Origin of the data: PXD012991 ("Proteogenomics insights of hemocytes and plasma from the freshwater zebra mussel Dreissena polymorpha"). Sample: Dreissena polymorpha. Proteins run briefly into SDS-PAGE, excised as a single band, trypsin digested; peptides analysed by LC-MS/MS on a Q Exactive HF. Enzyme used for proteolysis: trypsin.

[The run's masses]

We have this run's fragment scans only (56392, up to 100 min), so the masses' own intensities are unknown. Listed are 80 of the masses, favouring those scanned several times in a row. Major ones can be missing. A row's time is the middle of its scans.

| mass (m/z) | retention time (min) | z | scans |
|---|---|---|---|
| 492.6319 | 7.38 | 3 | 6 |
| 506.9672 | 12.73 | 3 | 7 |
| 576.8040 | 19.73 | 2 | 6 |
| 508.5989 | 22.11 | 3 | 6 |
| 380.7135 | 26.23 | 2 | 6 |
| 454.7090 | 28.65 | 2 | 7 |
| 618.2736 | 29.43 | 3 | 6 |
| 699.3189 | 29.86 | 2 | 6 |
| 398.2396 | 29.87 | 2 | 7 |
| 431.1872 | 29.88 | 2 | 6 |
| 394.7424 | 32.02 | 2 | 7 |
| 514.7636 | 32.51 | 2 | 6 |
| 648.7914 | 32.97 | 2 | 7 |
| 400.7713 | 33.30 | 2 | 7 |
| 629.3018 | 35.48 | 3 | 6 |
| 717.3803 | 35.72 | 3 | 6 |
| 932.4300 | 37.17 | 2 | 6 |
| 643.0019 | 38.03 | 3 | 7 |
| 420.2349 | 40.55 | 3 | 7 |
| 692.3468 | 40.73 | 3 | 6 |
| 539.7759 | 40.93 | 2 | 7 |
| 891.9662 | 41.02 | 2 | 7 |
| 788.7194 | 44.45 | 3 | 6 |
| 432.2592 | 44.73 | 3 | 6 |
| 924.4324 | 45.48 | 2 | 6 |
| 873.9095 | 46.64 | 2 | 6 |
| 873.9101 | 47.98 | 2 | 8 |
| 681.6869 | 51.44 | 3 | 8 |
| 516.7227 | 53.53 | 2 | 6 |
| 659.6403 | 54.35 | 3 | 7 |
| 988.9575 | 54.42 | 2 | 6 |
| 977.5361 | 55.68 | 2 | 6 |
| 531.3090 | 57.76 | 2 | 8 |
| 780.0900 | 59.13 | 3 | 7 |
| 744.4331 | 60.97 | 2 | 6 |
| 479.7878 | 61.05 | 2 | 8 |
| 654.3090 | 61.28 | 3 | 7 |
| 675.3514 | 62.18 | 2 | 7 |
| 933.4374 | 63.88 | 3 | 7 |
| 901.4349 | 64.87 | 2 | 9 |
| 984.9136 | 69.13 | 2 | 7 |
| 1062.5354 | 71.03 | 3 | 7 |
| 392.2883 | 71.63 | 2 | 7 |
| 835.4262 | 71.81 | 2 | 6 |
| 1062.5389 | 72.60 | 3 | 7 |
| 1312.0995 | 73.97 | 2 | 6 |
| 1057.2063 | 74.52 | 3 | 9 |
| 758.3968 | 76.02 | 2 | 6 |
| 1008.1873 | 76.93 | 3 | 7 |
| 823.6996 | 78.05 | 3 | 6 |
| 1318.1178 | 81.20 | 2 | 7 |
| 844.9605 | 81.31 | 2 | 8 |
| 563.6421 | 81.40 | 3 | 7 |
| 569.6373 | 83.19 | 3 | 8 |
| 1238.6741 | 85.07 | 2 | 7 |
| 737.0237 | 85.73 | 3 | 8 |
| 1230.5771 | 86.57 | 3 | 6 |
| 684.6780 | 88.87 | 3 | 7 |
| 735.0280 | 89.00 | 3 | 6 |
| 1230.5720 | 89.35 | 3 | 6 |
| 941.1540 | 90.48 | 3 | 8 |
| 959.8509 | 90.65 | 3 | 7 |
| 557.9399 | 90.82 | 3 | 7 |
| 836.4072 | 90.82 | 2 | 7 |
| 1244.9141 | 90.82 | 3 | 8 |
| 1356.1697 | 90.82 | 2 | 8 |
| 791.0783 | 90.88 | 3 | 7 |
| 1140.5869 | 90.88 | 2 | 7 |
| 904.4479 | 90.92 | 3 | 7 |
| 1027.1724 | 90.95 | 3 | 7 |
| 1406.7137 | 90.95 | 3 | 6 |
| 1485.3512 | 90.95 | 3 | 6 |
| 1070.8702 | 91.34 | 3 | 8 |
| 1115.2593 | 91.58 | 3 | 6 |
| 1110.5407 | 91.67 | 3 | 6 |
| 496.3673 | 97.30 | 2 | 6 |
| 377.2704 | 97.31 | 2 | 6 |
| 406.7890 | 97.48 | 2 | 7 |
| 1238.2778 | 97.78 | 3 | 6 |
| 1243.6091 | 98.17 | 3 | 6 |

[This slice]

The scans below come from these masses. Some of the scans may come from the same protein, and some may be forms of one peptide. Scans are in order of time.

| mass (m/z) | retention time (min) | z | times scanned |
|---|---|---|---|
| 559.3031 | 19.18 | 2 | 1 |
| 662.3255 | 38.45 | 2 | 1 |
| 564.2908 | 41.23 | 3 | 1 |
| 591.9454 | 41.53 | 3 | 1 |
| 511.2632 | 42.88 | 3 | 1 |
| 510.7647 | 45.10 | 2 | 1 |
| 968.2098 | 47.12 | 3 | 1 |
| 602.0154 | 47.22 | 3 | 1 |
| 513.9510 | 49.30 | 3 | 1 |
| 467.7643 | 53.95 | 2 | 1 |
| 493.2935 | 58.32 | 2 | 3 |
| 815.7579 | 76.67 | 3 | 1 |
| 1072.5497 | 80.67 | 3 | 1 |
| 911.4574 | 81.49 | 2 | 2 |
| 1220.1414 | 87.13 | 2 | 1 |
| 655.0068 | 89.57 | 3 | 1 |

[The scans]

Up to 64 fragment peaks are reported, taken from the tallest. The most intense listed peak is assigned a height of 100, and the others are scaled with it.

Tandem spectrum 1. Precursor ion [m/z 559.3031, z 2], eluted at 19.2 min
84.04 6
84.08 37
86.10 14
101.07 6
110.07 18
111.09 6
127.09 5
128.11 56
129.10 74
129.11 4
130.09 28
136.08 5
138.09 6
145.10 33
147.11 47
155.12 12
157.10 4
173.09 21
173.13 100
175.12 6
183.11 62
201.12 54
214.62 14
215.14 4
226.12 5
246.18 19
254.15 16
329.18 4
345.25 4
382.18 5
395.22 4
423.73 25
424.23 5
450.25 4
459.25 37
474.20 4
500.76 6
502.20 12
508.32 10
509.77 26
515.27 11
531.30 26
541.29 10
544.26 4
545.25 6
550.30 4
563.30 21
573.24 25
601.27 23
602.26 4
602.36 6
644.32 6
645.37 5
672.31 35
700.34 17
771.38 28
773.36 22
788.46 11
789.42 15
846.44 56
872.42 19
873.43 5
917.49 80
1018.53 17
Possible peptides:
  VTAGGSHYVVK - 99%
Source protein: Uncharacterized protein (DPMN_037776, A0A9D4RML7)
Annotation:
| m/z | ion |
|---|---|
| 147.11 | y(1)+ |
| 246.18 | y(2)+ |
| 345.25 | y(3)+ |
| 508.32 | y(4)+ |
| 645.37 | y(5)+ |
| 789.42 | y(7)+ |
| 395.22 | y(7)++ |
| 846.44 | y(8)+ |
| 423.73 | y(8)++ |
| 917.49 | y(9)+ |
| 459.25 | y(9)++ |
| 1018.53 | y(10)+ |
| 509.77 | y(10)++ |
| 201.12 | b(2)+ |
| 329.18 | b(4)+ |
| 773.36 | b(8)+ |
| 129.10 | y(1)-H2O+ |
| 130.09 | y(1)-NH3+ |
| 500.76 | y(10)-H2O++ |
| 183.11 | b(2)-H2O+ |
| 254.15 | b(3)-H2O+ |
| 173.13 | a(2)+ |
| 550.30 | parent-H2O++ |
| 145.10 | TA-CO internal |
| 173.09 | TA internal |
| 84.08 | Imm-K-NH3 |
| 110.07 | Imm-H |
| 136.08 | Imm-Y |

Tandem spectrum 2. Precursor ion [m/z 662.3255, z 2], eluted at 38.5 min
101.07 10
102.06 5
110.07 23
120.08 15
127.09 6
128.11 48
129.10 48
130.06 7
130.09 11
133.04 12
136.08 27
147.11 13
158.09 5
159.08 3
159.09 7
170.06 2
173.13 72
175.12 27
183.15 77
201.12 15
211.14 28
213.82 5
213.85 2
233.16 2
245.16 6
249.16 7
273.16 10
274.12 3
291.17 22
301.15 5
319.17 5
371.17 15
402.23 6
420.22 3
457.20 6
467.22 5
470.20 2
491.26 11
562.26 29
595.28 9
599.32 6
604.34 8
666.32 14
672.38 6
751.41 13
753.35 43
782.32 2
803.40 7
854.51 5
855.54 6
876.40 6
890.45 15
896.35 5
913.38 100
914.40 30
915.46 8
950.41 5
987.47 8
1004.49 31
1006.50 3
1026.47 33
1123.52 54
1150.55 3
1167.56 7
Possible peptides:
  TVPLC[Carbamidomethyl]SAQYER - 90%
Source protein: carnitine O-palmitoyltransferase (DPMN_049597, A0A9D4CFV6)
Annotation:
| m/z | ion |
|---|---|
| 175.12 | y(1)+ |
| 467.22 | y(3)+ |
| 595.28 | y(4)+ |
| 666.32 | y(5)+ |
| 753.35 | y(6)+ |
| 913.38 | y(7)+ |
| 1026.47 | y(8)+ |
| 1123.52 | y(9)+ |
| 562.26 | y(9)++ |
| 201.12 | b(2)+ |
| 158.09 | y(1)-NH3+ |
| 896.35 | y(7)-NH3+ |
| 173.13 | a(2)+ |
| 159.08 | SA internal |
| 183.15 | PL-CO internal |
| 211.14 | PL internal |
| 274.12 | LC[Carbamidomethyl] internal |
| 371.17 | PLC[Carbamidomethyl] internal |
| 101.07 | Imm-Q |
| 102.06 | Imm-E |
| 133.04 | Imm-C(cam) |
| 136.08 | Imm-Y |

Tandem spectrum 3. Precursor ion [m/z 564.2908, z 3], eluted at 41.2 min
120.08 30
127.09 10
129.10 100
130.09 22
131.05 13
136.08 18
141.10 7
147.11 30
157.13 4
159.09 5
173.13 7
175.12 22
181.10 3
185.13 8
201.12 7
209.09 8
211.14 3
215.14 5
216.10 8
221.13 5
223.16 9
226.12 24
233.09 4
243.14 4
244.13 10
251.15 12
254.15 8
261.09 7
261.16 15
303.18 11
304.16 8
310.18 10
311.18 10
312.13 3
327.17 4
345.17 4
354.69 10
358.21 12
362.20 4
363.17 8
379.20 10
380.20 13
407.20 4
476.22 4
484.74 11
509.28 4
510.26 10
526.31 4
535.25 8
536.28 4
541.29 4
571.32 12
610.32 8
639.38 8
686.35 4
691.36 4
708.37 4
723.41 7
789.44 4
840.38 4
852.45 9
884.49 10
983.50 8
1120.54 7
Possible peptides:
  KNNTIHMELTFTNK - 99%
Source protein: Clathrin adaptor alpha/beta/gamma-adaptin appendage Ig-like subdomain domain-containing protein (DPMN_007483, A0A9D4MXF7)
Annotation:
| m/z | ion |
|---|---|
| 147.11 | y(1)+ |
| 261.16 | y(2)+ |
| 362.20 | y(3)+ |
| 509.28 | y(4)+ |
| 610.32 | y(5)+ |
| 723.41 | y(6)+ |
| 852.45 | y(7)+ |
| 983.50 | y(8)+ |
| 1120.54 | y(9)+ |
| 571.32 | b(5)+ |
| 708.37 | b(6)+ |
| 354.69 | b(6)++ |
| 484.74 | b(8)++ |
| 129.10 | y(1)-H2O+ |
| 130.09 | y(1)-NH3+ |
| 244.13 | y(2)-NH3+ |
| 345.17 | y(3)-NH3+ |
| 226.12 | b(2)-NH3+ |
| 691.36 | b(6)-NH3+ |
| 476.22 | b(8)-NH3++ |
| 120.08 | Imm-F |

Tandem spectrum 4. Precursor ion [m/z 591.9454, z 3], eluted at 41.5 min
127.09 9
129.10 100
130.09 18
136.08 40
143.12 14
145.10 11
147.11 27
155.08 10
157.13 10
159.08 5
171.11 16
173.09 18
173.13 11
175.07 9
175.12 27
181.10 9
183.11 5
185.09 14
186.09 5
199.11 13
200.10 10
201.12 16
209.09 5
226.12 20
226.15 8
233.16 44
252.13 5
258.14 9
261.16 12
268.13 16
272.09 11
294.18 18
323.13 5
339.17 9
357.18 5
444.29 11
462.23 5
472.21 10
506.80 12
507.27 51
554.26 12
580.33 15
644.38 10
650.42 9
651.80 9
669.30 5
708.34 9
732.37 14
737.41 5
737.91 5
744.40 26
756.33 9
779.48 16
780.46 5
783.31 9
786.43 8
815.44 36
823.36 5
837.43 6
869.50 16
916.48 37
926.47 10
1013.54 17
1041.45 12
Possible peptides:
  FINKNDPSTSDMEFK via the M+1 peak - 99%
Source protein: Vacuolar protein sorting-associated protein 33A (DPMN_009494, A0A9D4MY64)
Annotation:
| m/z | ion |
|---|---|
| 147.11 | y(1)+ |
| 294.18 | y(2)+ |
| 554.26 | y(4)+ |
| 756.33 | y(6)+ |
| 1041.45 | y(9)+ |
| 261.16 | b(2)+ |
| 732.37 | b(6)+ |
| 129.10 | y(1)-H2O+ |
| 130.09 | y(1)-NH3+ |
| 233.16 | a(2)+ |

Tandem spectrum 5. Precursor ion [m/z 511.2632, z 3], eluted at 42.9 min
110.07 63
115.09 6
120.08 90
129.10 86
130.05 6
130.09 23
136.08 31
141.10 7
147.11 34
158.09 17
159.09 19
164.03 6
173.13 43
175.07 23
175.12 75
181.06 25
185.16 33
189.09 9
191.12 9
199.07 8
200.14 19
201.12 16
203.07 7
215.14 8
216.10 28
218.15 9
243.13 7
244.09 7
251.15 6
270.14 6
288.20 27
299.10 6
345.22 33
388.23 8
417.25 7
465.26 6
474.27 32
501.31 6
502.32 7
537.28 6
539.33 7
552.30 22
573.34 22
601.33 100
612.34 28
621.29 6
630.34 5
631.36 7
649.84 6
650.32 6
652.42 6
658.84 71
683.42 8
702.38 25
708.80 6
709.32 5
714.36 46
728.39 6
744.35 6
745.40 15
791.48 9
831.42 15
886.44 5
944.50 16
Possible peptides:
  SQDTRLEEVEGLR - 99%
Source protein: Rho GTPase activating protein (DPMN_032732, A0A9D4RJ70)
Annotation:
| m/z | ion |
|---|---|
| 175.12 | y(1)+ |
| 288.20 | y(2)+ |
| 345.22 | y(3)+ |
| 474.27 | y(4)+ |
| 573.34 | y(5)+ |
| 702.38 | y(6)+ |
| 831.42 | y(7)+ |
| 944.50 | y(8)+ |
| 601.33 | y(10)++ |
| 658.84 | y(11)++ |
| 216.10 | b(2)+ |
| 158.09 | y(1)-NH3+ |
| 649.84 | y(11)-H2O++ |
| 714.36 | y(12)-NH3++ |
| 199.07 | b(2)-NH3+ |
| 215.14 | LE-CO internal |
| 243.13 | LE internal |
| 244.09 | QD internal |

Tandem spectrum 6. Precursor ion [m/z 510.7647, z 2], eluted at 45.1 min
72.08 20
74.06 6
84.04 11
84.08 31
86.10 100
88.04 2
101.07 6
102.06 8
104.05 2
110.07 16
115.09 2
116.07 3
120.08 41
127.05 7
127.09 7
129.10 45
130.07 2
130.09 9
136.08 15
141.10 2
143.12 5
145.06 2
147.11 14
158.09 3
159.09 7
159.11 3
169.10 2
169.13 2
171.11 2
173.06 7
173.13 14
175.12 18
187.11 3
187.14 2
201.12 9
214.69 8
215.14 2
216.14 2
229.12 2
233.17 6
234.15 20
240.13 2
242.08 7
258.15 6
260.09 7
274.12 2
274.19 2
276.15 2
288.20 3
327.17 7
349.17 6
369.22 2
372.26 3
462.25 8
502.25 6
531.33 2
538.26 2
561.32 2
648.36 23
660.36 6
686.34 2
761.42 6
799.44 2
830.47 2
Possible peptides:
  GDSLSVLDSK - 99%
Source protein: Vesicle-trafficking protein SEC22b (DPMN_148282, A0A9D4FBK0)
Annotation:
| m/z | ion |
|---|---|
| 147.11 | y(1)+ |
| 234.15 | y(2)+ |
| 349.17 | y(3)+ |
| 462.25 | y(4)+ |
| 561.32 | y(5)+ |
| 648.36 | y(6)+ |
| 173.06 | b(2)+ |
| 260.09 | b(3)+ |
| 129.10 | y(1)-H2O+ |
| 130.09 | y(1)-NH3+ |
| 216.14 | y(2)-H2O+ |
| 830.47 | y(8)-H2O+ |
| 242.08 | b(3)-H2O+ |
| 145.06 | a(2)+ |
| 502.25 | parent-NH3++ |
| 159.11 | SV-CO internal |
| 169.10 | SV-H2O internal |
| 173.13 | SL-CO internal |
| 187.11 | SV internal |
| 201.12 | SL internal |
| 229.12 | LD internal |
| 72.08 | Imm-V |
| 84.08 | Imm-K-NH3 |
| 86.10 | Imm-L/I |
| 88.04 | Imm-D |

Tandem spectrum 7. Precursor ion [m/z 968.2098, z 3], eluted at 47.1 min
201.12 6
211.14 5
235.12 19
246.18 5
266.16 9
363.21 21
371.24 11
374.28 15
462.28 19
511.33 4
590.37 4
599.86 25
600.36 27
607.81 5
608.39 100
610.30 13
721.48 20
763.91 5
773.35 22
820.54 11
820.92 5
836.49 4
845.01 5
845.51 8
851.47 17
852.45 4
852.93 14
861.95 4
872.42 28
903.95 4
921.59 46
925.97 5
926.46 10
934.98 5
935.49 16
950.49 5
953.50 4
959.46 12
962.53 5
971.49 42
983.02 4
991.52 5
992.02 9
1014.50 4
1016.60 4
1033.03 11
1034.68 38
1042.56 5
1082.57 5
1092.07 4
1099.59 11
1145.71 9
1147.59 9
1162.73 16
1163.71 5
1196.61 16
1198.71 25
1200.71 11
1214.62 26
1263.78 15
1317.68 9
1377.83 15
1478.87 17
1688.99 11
Against scan 1, this peptide measures about 1785.02 Da heavier. Shared peaks include that scan's b(2)+, b(8)+ and y(2)+.
Possible peptides:
  VTAGGSHYVVKDPLTNTQITVIPHKVK - 99%
Source protein: Uncharacterized protein (DPMN_037776, A0A9D4RML7)
Annotation:
| m/z | ion |
|---|---|
| 246.18 | y(2)+ |
| 374.28 | y(3)+ |
| 511.33 | y(4)+ |
| 608.39 | y(5)+ |
| 721.48 | y(6)+ |
| 820.54 | y(7)+ |
| 921.59 | y(8)+ |
| 1034.68 | y(9)+ |
| 1162.73 | y(10)+ |
| 1263.78 | y(11)+ |
| 1377.83 | y(12)+ |
| 1478.87 | y(13)+ |
| 1688.99 | y(15)+ |
| 845.01 | y(15)++ |
| 201.12 | b(2)+ |
| 610.30 | b(7)+ |
| 773.35 | b(8)+ |
| 872.42 | b(9)+ |
| 971.49 | b(10)+ |
| 1099.59 | b(11)+ |
| 1214.62 | b(12)+ |
| 607.81 | b(12)++ |
| 934.98 | b(18)++ |
| 991.52 | b(19)++ |
| 1145.71 | y(10)-NH3+ |
| 836.49 | y(15)-NH3++ |
| 953.50 | b(10)-H2O+ |
| 1082.57 | b(11)-NH3+ |
| 1196.61 | b(12)-H2O+ |
| 861.95 | b(17)-H2O++ |
| 925.97 | b(18)-H2O++ |
| 926.46 | b(18)-NH3++ |
| 983.02 | b(19)-NH3++ |
| 1033.03 | b(20)-H2O++ |
| 962.53 | parent-NH3+++ |
| 211.14 | PL internal |
| 235.12 | PH internal |
| 266.16 | HK internal |
| 363.21 | PHK internal |
| 462.28 | PHKV internal |
| 845.51 | y(15)++ M+1 |
| 992.02 | b(19)++ M+1 |

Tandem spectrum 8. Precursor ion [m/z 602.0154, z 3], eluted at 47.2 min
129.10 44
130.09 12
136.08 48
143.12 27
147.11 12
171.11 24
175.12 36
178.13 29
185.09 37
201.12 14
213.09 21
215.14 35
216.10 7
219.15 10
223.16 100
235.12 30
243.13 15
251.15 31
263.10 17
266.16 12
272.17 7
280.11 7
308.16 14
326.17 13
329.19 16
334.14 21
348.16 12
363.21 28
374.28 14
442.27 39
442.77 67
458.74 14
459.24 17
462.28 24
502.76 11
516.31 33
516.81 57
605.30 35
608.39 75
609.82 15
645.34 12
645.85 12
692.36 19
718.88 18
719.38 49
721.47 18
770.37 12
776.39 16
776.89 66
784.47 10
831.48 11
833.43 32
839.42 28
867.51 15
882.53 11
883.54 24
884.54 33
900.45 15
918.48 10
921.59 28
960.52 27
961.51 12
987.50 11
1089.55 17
Compared with scan 7, this peptide measures about 1098.58 Da lighter. The peaks in common include that scan's y(3)+, y(5)+, y(6)+ and y(8)+.
Possible peptides:
  DPLTNTQITVIPHKVK - 99%
Source protein: Uncharacterized protein (DPMN_037776, A0A9D4RML7)
Annotation:
| m/z | ion |
|---|---|
| 147.11 | y(1)+ |
| 374.28 | y(3)+ |
| 608.39 | y(5)+ |
| 721.47 | y(6)+ |
| 921.59 | y(8)+ |
| 213.09 | b(2)+ |
| 326.17 | b(3)+ |
| 770.37 | b(7)+ |
| 129.10 | y(1)-H2O+ |
| 130.09 | y(1)-NH3+ |
| 308.16 | b(3)-H2O+ |
| 185.09 | a(2)+ |

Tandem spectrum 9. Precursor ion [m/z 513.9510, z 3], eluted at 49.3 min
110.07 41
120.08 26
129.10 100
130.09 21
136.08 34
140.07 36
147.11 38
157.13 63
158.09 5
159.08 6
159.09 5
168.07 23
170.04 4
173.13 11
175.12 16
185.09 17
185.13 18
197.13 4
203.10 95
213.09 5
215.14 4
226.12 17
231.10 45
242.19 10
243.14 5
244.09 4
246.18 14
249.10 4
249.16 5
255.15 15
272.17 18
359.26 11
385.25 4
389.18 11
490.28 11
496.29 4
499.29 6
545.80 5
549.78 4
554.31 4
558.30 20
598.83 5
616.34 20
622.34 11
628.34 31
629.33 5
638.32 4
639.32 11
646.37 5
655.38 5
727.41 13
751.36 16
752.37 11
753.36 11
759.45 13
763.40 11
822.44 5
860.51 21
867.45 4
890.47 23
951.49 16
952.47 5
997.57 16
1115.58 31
Possible peptides:
  TELAQHTSIAELVK - 99%
Source protein: Vacuolar protein sorting-associated protein 33A (DPMN_009494, A0A9D4MY64)
Annotation:
| m/z | ion |
|---|---|
| 147.11 | y(1)+ |
| 246.18 | y(2)+ |
| 359.26 | y(3)+ |
| 759.45 | y(7)+ |
| 860.51 | y(8)+ |
| 997.57 | y(9)+ |
| 499.29 | y(9)++ |
| 598.83 | y(11)++ |
| 655.38 | y(12)++ |
| 231.10 | b(2)+ |
| 129.10 | y(1)-H2O+ |
| 130.09 | y(1)-NH3+ |
| 490.28 | y(9)-H2O++ |
| 554.31 | y(10)-H2O++ |
| 646.37 | y(12)-H2O++ |
| 213.09 | b(2)-H2O+ |
| 639.32 | b(12)-NH3++ |
| 203.10 | a(2)+ |
| 110.07 | Imm-H |
Apparently also in the isolation window: AIIKPQYVDQIPR (3+), giving y(1)+ 175.12, b(2)+ 185.13, y(2)+ 272.17, y(5)+ 628.34, y(6)+ 727.41, y(7)+ 890.47, y(9)+ 1115.58

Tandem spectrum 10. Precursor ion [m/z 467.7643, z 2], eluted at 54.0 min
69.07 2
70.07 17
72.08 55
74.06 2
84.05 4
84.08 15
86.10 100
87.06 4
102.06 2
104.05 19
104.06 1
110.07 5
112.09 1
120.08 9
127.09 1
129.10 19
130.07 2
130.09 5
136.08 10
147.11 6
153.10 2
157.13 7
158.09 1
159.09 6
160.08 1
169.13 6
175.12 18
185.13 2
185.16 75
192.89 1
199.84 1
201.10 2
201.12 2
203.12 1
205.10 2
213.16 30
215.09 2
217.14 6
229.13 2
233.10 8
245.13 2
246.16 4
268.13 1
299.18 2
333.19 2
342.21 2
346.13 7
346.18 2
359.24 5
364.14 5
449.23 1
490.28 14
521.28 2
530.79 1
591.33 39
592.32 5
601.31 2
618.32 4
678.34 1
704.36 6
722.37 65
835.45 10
Possible peptides:
  VLMTMIAR - 99%
Source protein: Vesicle-trafficking protein SEC22b (DPMN_148282, A0A9D4FBK0)
Annotation:
| m/z | ion |
|---|---|
| 175.12 | y(1)+ |
| 246.16 | y(2)+ |
| 359.24 | y(3)+ |
| 490.28 | y(4)+ |
| 591.33 | y(5)+ |
| 722.37 | y(6)+ |
| 835.45 | y(7)+ |
| 213.16 | b(2)+ |
| 158.09 | y(1)-NH3+ |
| 229.13 | y(2)-NH3+ |
| 342.21 | y(3)-NH3+ |
| 704.36 | y(6)-H2O+ |
| 185.16 | a(2)+ |
| 157.13 | IA-CO internal |
| 185.13 | IA internal |
| 205.10 | MT-CO internal |
| 215.09 | MT-H2O internal |
| 217.14 | LM-CO internal |
| 233.10 | MT internal |
| 245.13 | LM internal |
| 346.13 | MTM-H2O internal |
| 364.14 | MTM internal |
| 72.08 | Imm-V |
| 74.06 | Imm-T |
| 86.10 | Imm-L/I |
| 104.05 | Imm-M |
| 112.09 | Imm-R-NH3 |

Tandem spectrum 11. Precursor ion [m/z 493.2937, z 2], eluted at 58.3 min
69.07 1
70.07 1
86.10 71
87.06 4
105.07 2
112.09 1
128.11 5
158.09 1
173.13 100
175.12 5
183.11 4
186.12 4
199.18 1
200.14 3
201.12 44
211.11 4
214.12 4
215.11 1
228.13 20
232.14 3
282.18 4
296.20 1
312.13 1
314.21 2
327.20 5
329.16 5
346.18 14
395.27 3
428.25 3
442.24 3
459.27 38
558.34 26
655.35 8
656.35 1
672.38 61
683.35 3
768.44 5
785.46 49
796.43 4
Possible peptides:
  SIINVLNGR - 99%
Source protein: Uncharacterized protein (DPMN_037776, A0A9D4RML7)
Annotation:
| m/z | ion |
|---|---|
| 175.12 | y(1)+ |
| 232.14 | y(2)+ |
| 346.18 | y(3)+ |
| 459.27 | y(4)+ |
| 558.34 | y(5)+ |
| 672.38 | y(6)+ |
| 785.46 | y(7)+ |
| 201.12 | b(2)+ |
| 314.21 | b(3)+ |
| 428.25 | b(4)+ |
| 158.09 | y(1)-NH3+ |
| 215.11 | y(2)-NH3+ |
| 329.16 | y(3)-NH3+ |
| 442.24 | y(4)-NH3+ |
| 655.35 | y(6)-NH3+ |
| 768.44 | y(7)-NH3+ |
| 183.11 | b(2)-H2O+ |
| 296.20 | b(3)-H2O+ |
| 173.13 | a(2)+ |
| 186.12 | NV-CO internal |
| 200.14 | IN-CO internal |
| 214.12 | NV internal |
| 228.13 | IN internal |
| 327.20 | INV internal |
| 86.10 | Imm-L/I |
| 87.06 | Imm-N |
| 112.09 | Imm-R-NH3 |

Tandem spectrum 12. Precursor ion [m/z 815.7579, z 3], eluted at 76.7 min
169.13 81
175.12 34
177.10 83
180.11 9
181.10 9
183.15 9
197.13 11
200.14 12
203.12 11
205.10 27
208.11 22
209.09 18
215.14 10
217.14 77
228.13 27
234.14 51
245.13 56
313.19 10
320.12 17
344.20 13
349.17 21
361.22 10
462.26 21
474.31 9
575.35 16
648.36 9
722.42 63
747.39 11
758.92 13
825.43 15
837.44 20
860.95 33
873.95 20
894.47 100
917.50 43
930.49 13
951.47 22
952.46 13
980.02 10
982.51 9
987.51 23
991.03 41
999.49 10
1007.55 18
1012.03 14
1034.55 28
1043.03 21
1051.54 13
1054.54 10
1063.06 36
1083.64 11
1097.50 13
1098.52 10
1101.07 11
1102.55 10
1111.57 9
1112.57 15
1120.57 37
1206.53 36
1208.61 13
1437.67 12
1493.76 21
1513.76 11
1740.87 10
Compared with scan 6, this peptide measures about 1424.74 Da heavier. Shared peaks include that scan's y(2)+, y(3)+, y(4)+ and y(6)+.
Possible peptides:
  IMVQNIDDVLQRGDSLSVLDSK - 90%
Source protein: Vesicle-trafficking protein SEC22b (DPMN_148282, A0A9D4FBK0)
Annotation:
| m/z | ion |
|---|---|
| 234.14 | y(2)+ |
| 349.17 | y(3)+ |
| 462.26 | y(4)+ |
| 648.36 | y(6)+ |
| 758.92 | y(14)++ |
| 873.95 | y(16)++ |
| 930.49 | y(17)++ |
| 987.51 | y(18)++ |
| 1051.54 | y(19)++ |
| 1101.07 | y(20)++ |
| 245.13 | b(2)+ |
| 344.20 | b(3)+ |
| 1043.03 | y(19)-NH3++ |
| 217.14 | a(2)+ |

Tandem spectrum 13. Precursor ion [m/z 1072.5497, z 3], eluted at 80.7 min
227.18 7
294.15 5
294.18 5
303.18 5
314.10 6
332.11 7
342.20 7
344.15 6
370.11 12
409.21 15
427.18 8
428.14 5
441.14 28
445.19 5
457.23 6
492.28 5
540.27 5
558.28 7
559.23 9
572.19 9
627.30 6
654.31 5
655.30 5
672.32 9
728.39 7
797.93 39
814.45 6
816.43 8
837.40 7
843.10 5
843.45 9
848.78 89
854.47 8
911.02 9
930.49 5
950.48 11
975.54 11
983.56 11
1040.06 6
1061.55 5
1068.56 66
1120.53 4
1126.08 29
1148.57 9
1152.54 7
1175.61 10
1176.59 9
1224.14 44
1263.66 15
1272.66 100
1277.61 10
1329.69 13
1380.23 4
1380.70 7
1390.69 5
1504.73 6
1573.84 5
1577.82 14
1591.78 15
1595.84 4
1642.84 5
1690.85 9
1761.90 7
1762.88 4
Possible peptides:
  ILDDTNPPVDGEELIPALTGGDRVPWAQAR - 99%
Source protein: carnitine O-palmitoyltransferase (DPMN_049597, A0A9D4CFV6)
Annotation:
| m/z | ion |
|---|---|
| 728.39 | y(6)+ |
| 983.56 | y(8)+ |
| 492.28 | y(8)++ |
| 797.93 | y(15)++ |
| 854.47 | y(16)++ |
| 911.02 | y(17)++ |
| 975.54 | y(18)++ |
| 1040.06 | y(19)++ |
| 1068.56 | y(20)++ |
| 1126.08 | y(21)++ |
| 1175.61 | y(22)++ |
| 1224.14 | y(23)++ |
| 1272.66 | y(24)++ |
| 1329.69 | y(25)++ |
| 1380.23 | y(26)++ |
| 227.18 | b(2)+ |
| 342.20 | b(3)+ |
| 457.23 | b(4)+ |
| 558.28 | b(5)+ |
| 672.32 | b(6)+ |
| 1577.82 | y(15)-NH3+ |
| 1263.66 | y(24)-H2O++ |
| 540.27 | b(5)-H2O+ |
| 654.31 | b(6)-H2O+ |
| 655.30 | b(6)-NH3+ |
| 1120.53 | b(11)-NH3+ |
| 294.18 | PPV internal |
| 314.10 | DDT-H2O internal |
| 332.11 | DDT internal |
| 344.15 | LDD internal |
| 409.21 | PPVD internal |
| 445.19 | LDDT internal |

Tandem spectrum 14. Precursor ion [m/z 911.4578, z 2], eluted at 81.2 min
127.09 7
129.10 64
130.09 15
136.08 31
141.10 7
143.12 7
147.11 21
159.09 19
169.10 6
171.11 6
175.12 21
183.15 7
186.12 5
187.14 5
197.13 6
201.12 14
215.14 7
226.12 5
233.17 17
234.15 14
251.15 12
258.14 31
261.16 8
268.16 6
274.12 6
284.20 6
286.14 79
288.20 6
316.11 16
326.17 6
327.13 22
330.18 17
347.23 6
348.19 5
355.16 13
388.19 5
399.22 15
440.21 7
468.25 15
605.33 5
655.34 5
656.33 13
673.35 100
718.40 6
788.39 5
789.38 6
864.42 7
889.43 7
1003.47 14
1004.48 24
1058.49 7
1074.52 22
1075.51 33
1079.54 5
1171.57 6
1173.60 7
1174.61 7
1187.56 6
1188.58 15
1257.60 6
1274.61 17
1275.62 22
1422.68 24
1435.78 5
Possible peptides:
  DGILFSLAN[Deamidated]TDPNDLSK via the M+1 peak - 55%
  DGILFSLANTDPNDLSK via the M+2 peak - 35%
A deamidated peptide is hard to tell from a heavier isotope of the unmodified one.
Source protein: Cohesin subunit SCC3/SA HEAT-repeats domain-containing protein (DPMN_133208, A0A9D4FY10)
Annotation for the first candidate:
| m/z | ion |
|---|---|
| 147.11 | y(1)+ |
| 234.15 | y(2)+ |
| 347.23 | y(3)+ |
| 673.35 | y(6)+ |
| 788.39 | y(7)+ |
| 889.43 | y(8)+ |
| 1075.51 | y(10)+ |
| 1188.58 | y(11)+ |
| 1275.62 | y(12)+ |
| 1422.68 | y(13)+ |
| 286.14 | b(3)+ |
| 399.22 | b(4)+ |
| 129.10 | y(1)-H2O+ |
| 130.09 | y(1)-NH3+ |
| 655.34 | y(6)-H2O+ |
| 656.33 | y(6)-NH3+ |
| 1171.57 | y(11)-NH3+ |
| 1257.60 | y(12)-H2O+ |
| 258.14 | a(3)+ |
| 143.12 | GI-CO internal |
| 171.11 | GI internal |
| 201.12 | SL internal |
| 233.17 | LF-CO internal |
| 261.16 | LF internal |
| 284.20 | GIL internal |
| 327.13 | DPN internal |
| 330.18 | LFS-H2O internal |
| 348.19 | LFS internal |

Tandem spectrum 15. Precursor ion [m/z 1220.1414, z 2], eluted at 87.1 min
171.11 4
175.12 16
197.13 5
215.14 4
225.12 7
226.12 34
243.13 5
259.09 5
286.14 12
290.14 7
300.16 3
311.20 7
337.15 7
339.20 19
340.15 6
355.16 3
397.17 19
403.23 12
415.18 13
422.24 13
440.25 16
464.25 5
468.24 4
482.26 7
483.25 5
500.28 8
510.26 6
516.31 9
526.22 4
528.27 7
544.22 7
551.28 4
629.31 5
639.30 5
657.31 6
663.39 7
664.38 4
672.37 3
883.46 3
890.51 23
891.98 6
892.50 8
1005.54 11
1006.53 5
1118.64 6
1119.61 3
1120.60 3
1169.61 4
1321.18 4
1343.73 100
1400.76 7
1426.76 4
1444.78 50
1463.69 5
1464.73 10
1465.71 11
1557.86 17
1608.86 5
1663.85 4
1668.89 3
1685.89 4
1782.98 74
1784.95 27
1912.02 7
Possible peptides:
  ELDGLEPQITPQIDNLFIIDR - 99%
Source protein: Vacuolar protein sorting-associated protein 33A (DPMN_009494, A0A9D4MY64)
Annotation:
| m/z | ion |
|---|---|
| 175.12 | y(1)+ |
| 290.14 | y(2)+ |
| 403.23 | y(3)+ |
| 516.31 | y(4)+ |
| 663.39 | y(5)+ |
| 890.51 | y(7)+ |
| 1005.54 | y(8)+ |
| 1343.73 | y(11)+ |
| 672.37 | y(11)++ |
| 1444.78 | y(12)+ |
| 1557.86 | y(13)+ |
| 1782.98 | y(15)+ |
| 891.98 | y(15)++ |
| 1912.02 | y(16)+ |
| 243.13 | b(2)+ |
| 415.18 | b(4)+ |
| 528.27 | b(5)+ |
| 657.31 | b(6)+ |
| 1426.76 | y(12)-H2O+ |
| 1668.89 | y(14)-NH3+ |
| 225.12 | b(2)-H2O+ |
| 340.15 | b(3)-H2O+ |
| 397.17 | b(4)-H2O+ |
| 510.26 | b(5)-H2O+ |
| 639.30 | b(6)-H2O+ |
| 215.14 | a(2)+ |
| 500.28 | a(5)+ |
| 629.31 | a(6)+ |
| 171.11 | GL internal |
| 226.12 | PQ internal |
| 286.14 | LDG internal |
| 300.16 | GLE internal |
| 337.15 | EPQ-H2O internal |
| 339.20 | PQI internal |
| 355.16 | EPQ internal |
| 440.25 | PQIT internal |
| 468.24 | LEPQ internal |

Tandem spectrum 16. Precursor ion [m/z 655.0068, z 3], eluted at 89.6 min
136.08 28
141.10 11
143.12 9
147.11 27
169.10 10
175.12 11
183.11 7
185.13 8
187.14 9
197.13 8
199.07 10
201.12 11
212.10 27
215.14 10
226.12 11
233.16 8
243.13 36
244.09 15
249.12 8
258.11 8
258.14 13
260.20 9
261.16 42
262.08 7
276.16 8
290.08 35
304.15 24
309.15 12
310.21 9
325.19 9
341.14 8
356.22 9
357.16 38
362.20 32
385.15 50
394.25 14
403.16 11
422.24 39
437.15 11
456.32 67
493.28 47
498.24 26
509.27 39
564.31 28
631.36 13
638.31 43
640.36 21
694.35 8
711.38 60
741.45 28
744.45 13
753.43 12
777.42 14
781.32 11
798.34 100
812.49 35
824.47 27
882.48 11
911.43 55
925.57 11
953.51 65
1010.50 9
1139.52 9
Possible peptides:
  APPNIAFLEVLC[Carbamidomethyl]EFTNK - 99%
Source protein: Cohesin subunit SCC3/SA HEAT-repeats domain-containing protein (DPMN_133208, A0A9D4FY10)
Annotation:
| m/z | ion |
|---|---|
| 147.11 | y(1)+ |
| 261.16 | y(2)+ |
| 362.20 | y(3)+ |
| 509.27 | y(4)+ |
| 638.31 | y(5)+ |
| 798.34 | y(6)+ |
| 911.43 | y(7)+ |
| 1010.50 | y(8)+ |
| 169.10 | b(2)+ |
| 493.28 | b(5)+ |
| 564.31 | b(6)+ |
| 711.38 | b(7)+ |
| 824.47 | b(8)+ |
| 953.51 | b(9)+ |
| 781.32 | y(6)-NH3+ |
| 694.35 | b(7)-NH3+ |
| 141.10 | a(2)+ |
| 185.13 | IA internal |
| 212.10 | PN internal |
| 215.14 | LE-CO internal |
| 243.13 | LE internal |
| 249.12 | FT internal |
| 262.08 | C[Carbamidomethyl]E-CO internal |
| 290.08 | C[Carbamidomethyl]E internal |
| 309.15 | PPN internal |
| 325.19 | PNI internal |
| 385.15 | LC[Carbamidomethyl]E-H2O internal |
| 403.16 | LC[Carbamidomethyl]E internal |
| 422.24 | PPNI internal |
| 437.15 | C[Carbamidomethyl]EF internal |

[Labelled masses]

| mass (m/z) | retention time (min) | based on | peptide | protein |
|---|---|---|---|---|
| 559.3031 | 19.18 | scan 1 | VTAGGSHYVVK | Uncharacterized protein (A0A9D4RML7) |
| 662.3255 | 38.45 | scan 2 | TVPLC[Carbamidomethyl]SAQYER | carnitine O-palmitoyltransferase (A0A9D4CFV6) |
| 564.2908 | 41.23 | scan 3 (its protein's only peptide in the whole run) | KNNTIHMELTFTNK | Clathrin adaptor alpha/beta/gamma-adaptin appendage Ig-like subdomain domain-containing protein (A0A9D4MXF7) (rests on one peptide) |
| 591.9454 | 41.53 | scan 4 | FINKNDPSTSDMEFK via the M+1 peak | Vacuolar protein sorting-associated protein 33A (A0A9D4MY64) |
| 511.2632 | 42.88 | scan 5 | SQDTRLEEVEGLR | Rho GTPase activating protein (A0A9D4RJ70) |
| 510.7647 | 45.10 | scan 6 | GDSLSVLDSK | Vesicle-trafficking protein SEC22b (A0A9D4FBK0) |
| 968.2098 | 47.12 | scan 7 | VTAGGSHYVVKDPLTNTQITVIPHKVK | Uncharacterized protein (A0A9D4RML7) |
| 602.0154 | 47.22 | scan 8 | DPLTNTQITVIPHKVK | Uncharacterized protein (A0A9D4RML7) |
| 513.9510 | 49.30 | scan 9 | TELAQHTSIAELVK | Vacuolar protein sorting-associated protein 33A (A0A9D4MY64) |
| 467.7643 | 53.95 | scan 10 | VLMTMIAR | Vesicle-trafficking protein SEC22b (A0A9D4FBK0) |
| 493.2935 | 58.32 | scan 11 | SIINVLNGR | Uncharacterized protein (A0A9D4RML7) |
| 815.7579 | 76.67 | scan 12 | IMVQNIDDVLQRGDSLSVLDSK | Vesicle-trafficking protein SEC22b (A0A9D4FBK0) |
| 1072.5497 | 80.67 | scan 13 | ILDDTNPPVDGEELIPALTGGDRVPWAQAR | carnitine O-palmitoyltransferase (A0A9D4CFV6) |
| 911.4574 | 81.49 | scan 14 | DGILFSLAN[Deamidated]TDPNDLSK via the M+1 peak (uncertain) | Cohesin subunit SCC3/SA HEAT-repeats domain-containing protein (A0A9D4FY10) |
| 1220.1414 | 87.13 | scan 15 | ELDGLEPQITPQIDNLFIIDR | Vacuolar protein sorting-associated protein 33A (A0A9D4MY64) |
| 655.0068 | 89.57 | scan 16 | APPNIAFLEVLC[Carbamidomethyl]EFTNK | Cohesin subunit SCC3/SA HEAT-repeats domain-containing protein (A0A9D4FY10) |

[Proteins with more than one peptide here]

- Scans 1, 7, 8 and 11: 4 peptides of Uncharacterized protein (DPMN_037776, A0A9D4RML7). These scans cover residues 72-98 and 105-113 of its 163 residues.
- Scans 2 and 13: 2 peptides of carnitine O-palmitoyltransferase (DPMN_049597, A0A9D4CFV6). These scans cover residues 511-521 and 577-606 of its 789 residues.
- Scans 4, 9 and 15: 3 peptides of Vacuolar protein sorting-associated protein 33A (DPMN_009494, A0A9D4MY64). These scans cover residues 219-239, 275-289 and 353-366 of its 457 residues.
- Scans 6, 10 and 12: 3 peptides of Vesicle-trafficking protein SEC22b (DPMN_148282, A0A9D4FBK0). These scans cover residues 2-9 and 150-171 of its 217 residues.
- Scans 14 and 16: 2 peptides of Cohesin subunit SCC3/SA HEAT-repeats domain-containing protein (DPMN_133208, A0A9D4FY10). These scans cover residues 542-575 of its 782 residues.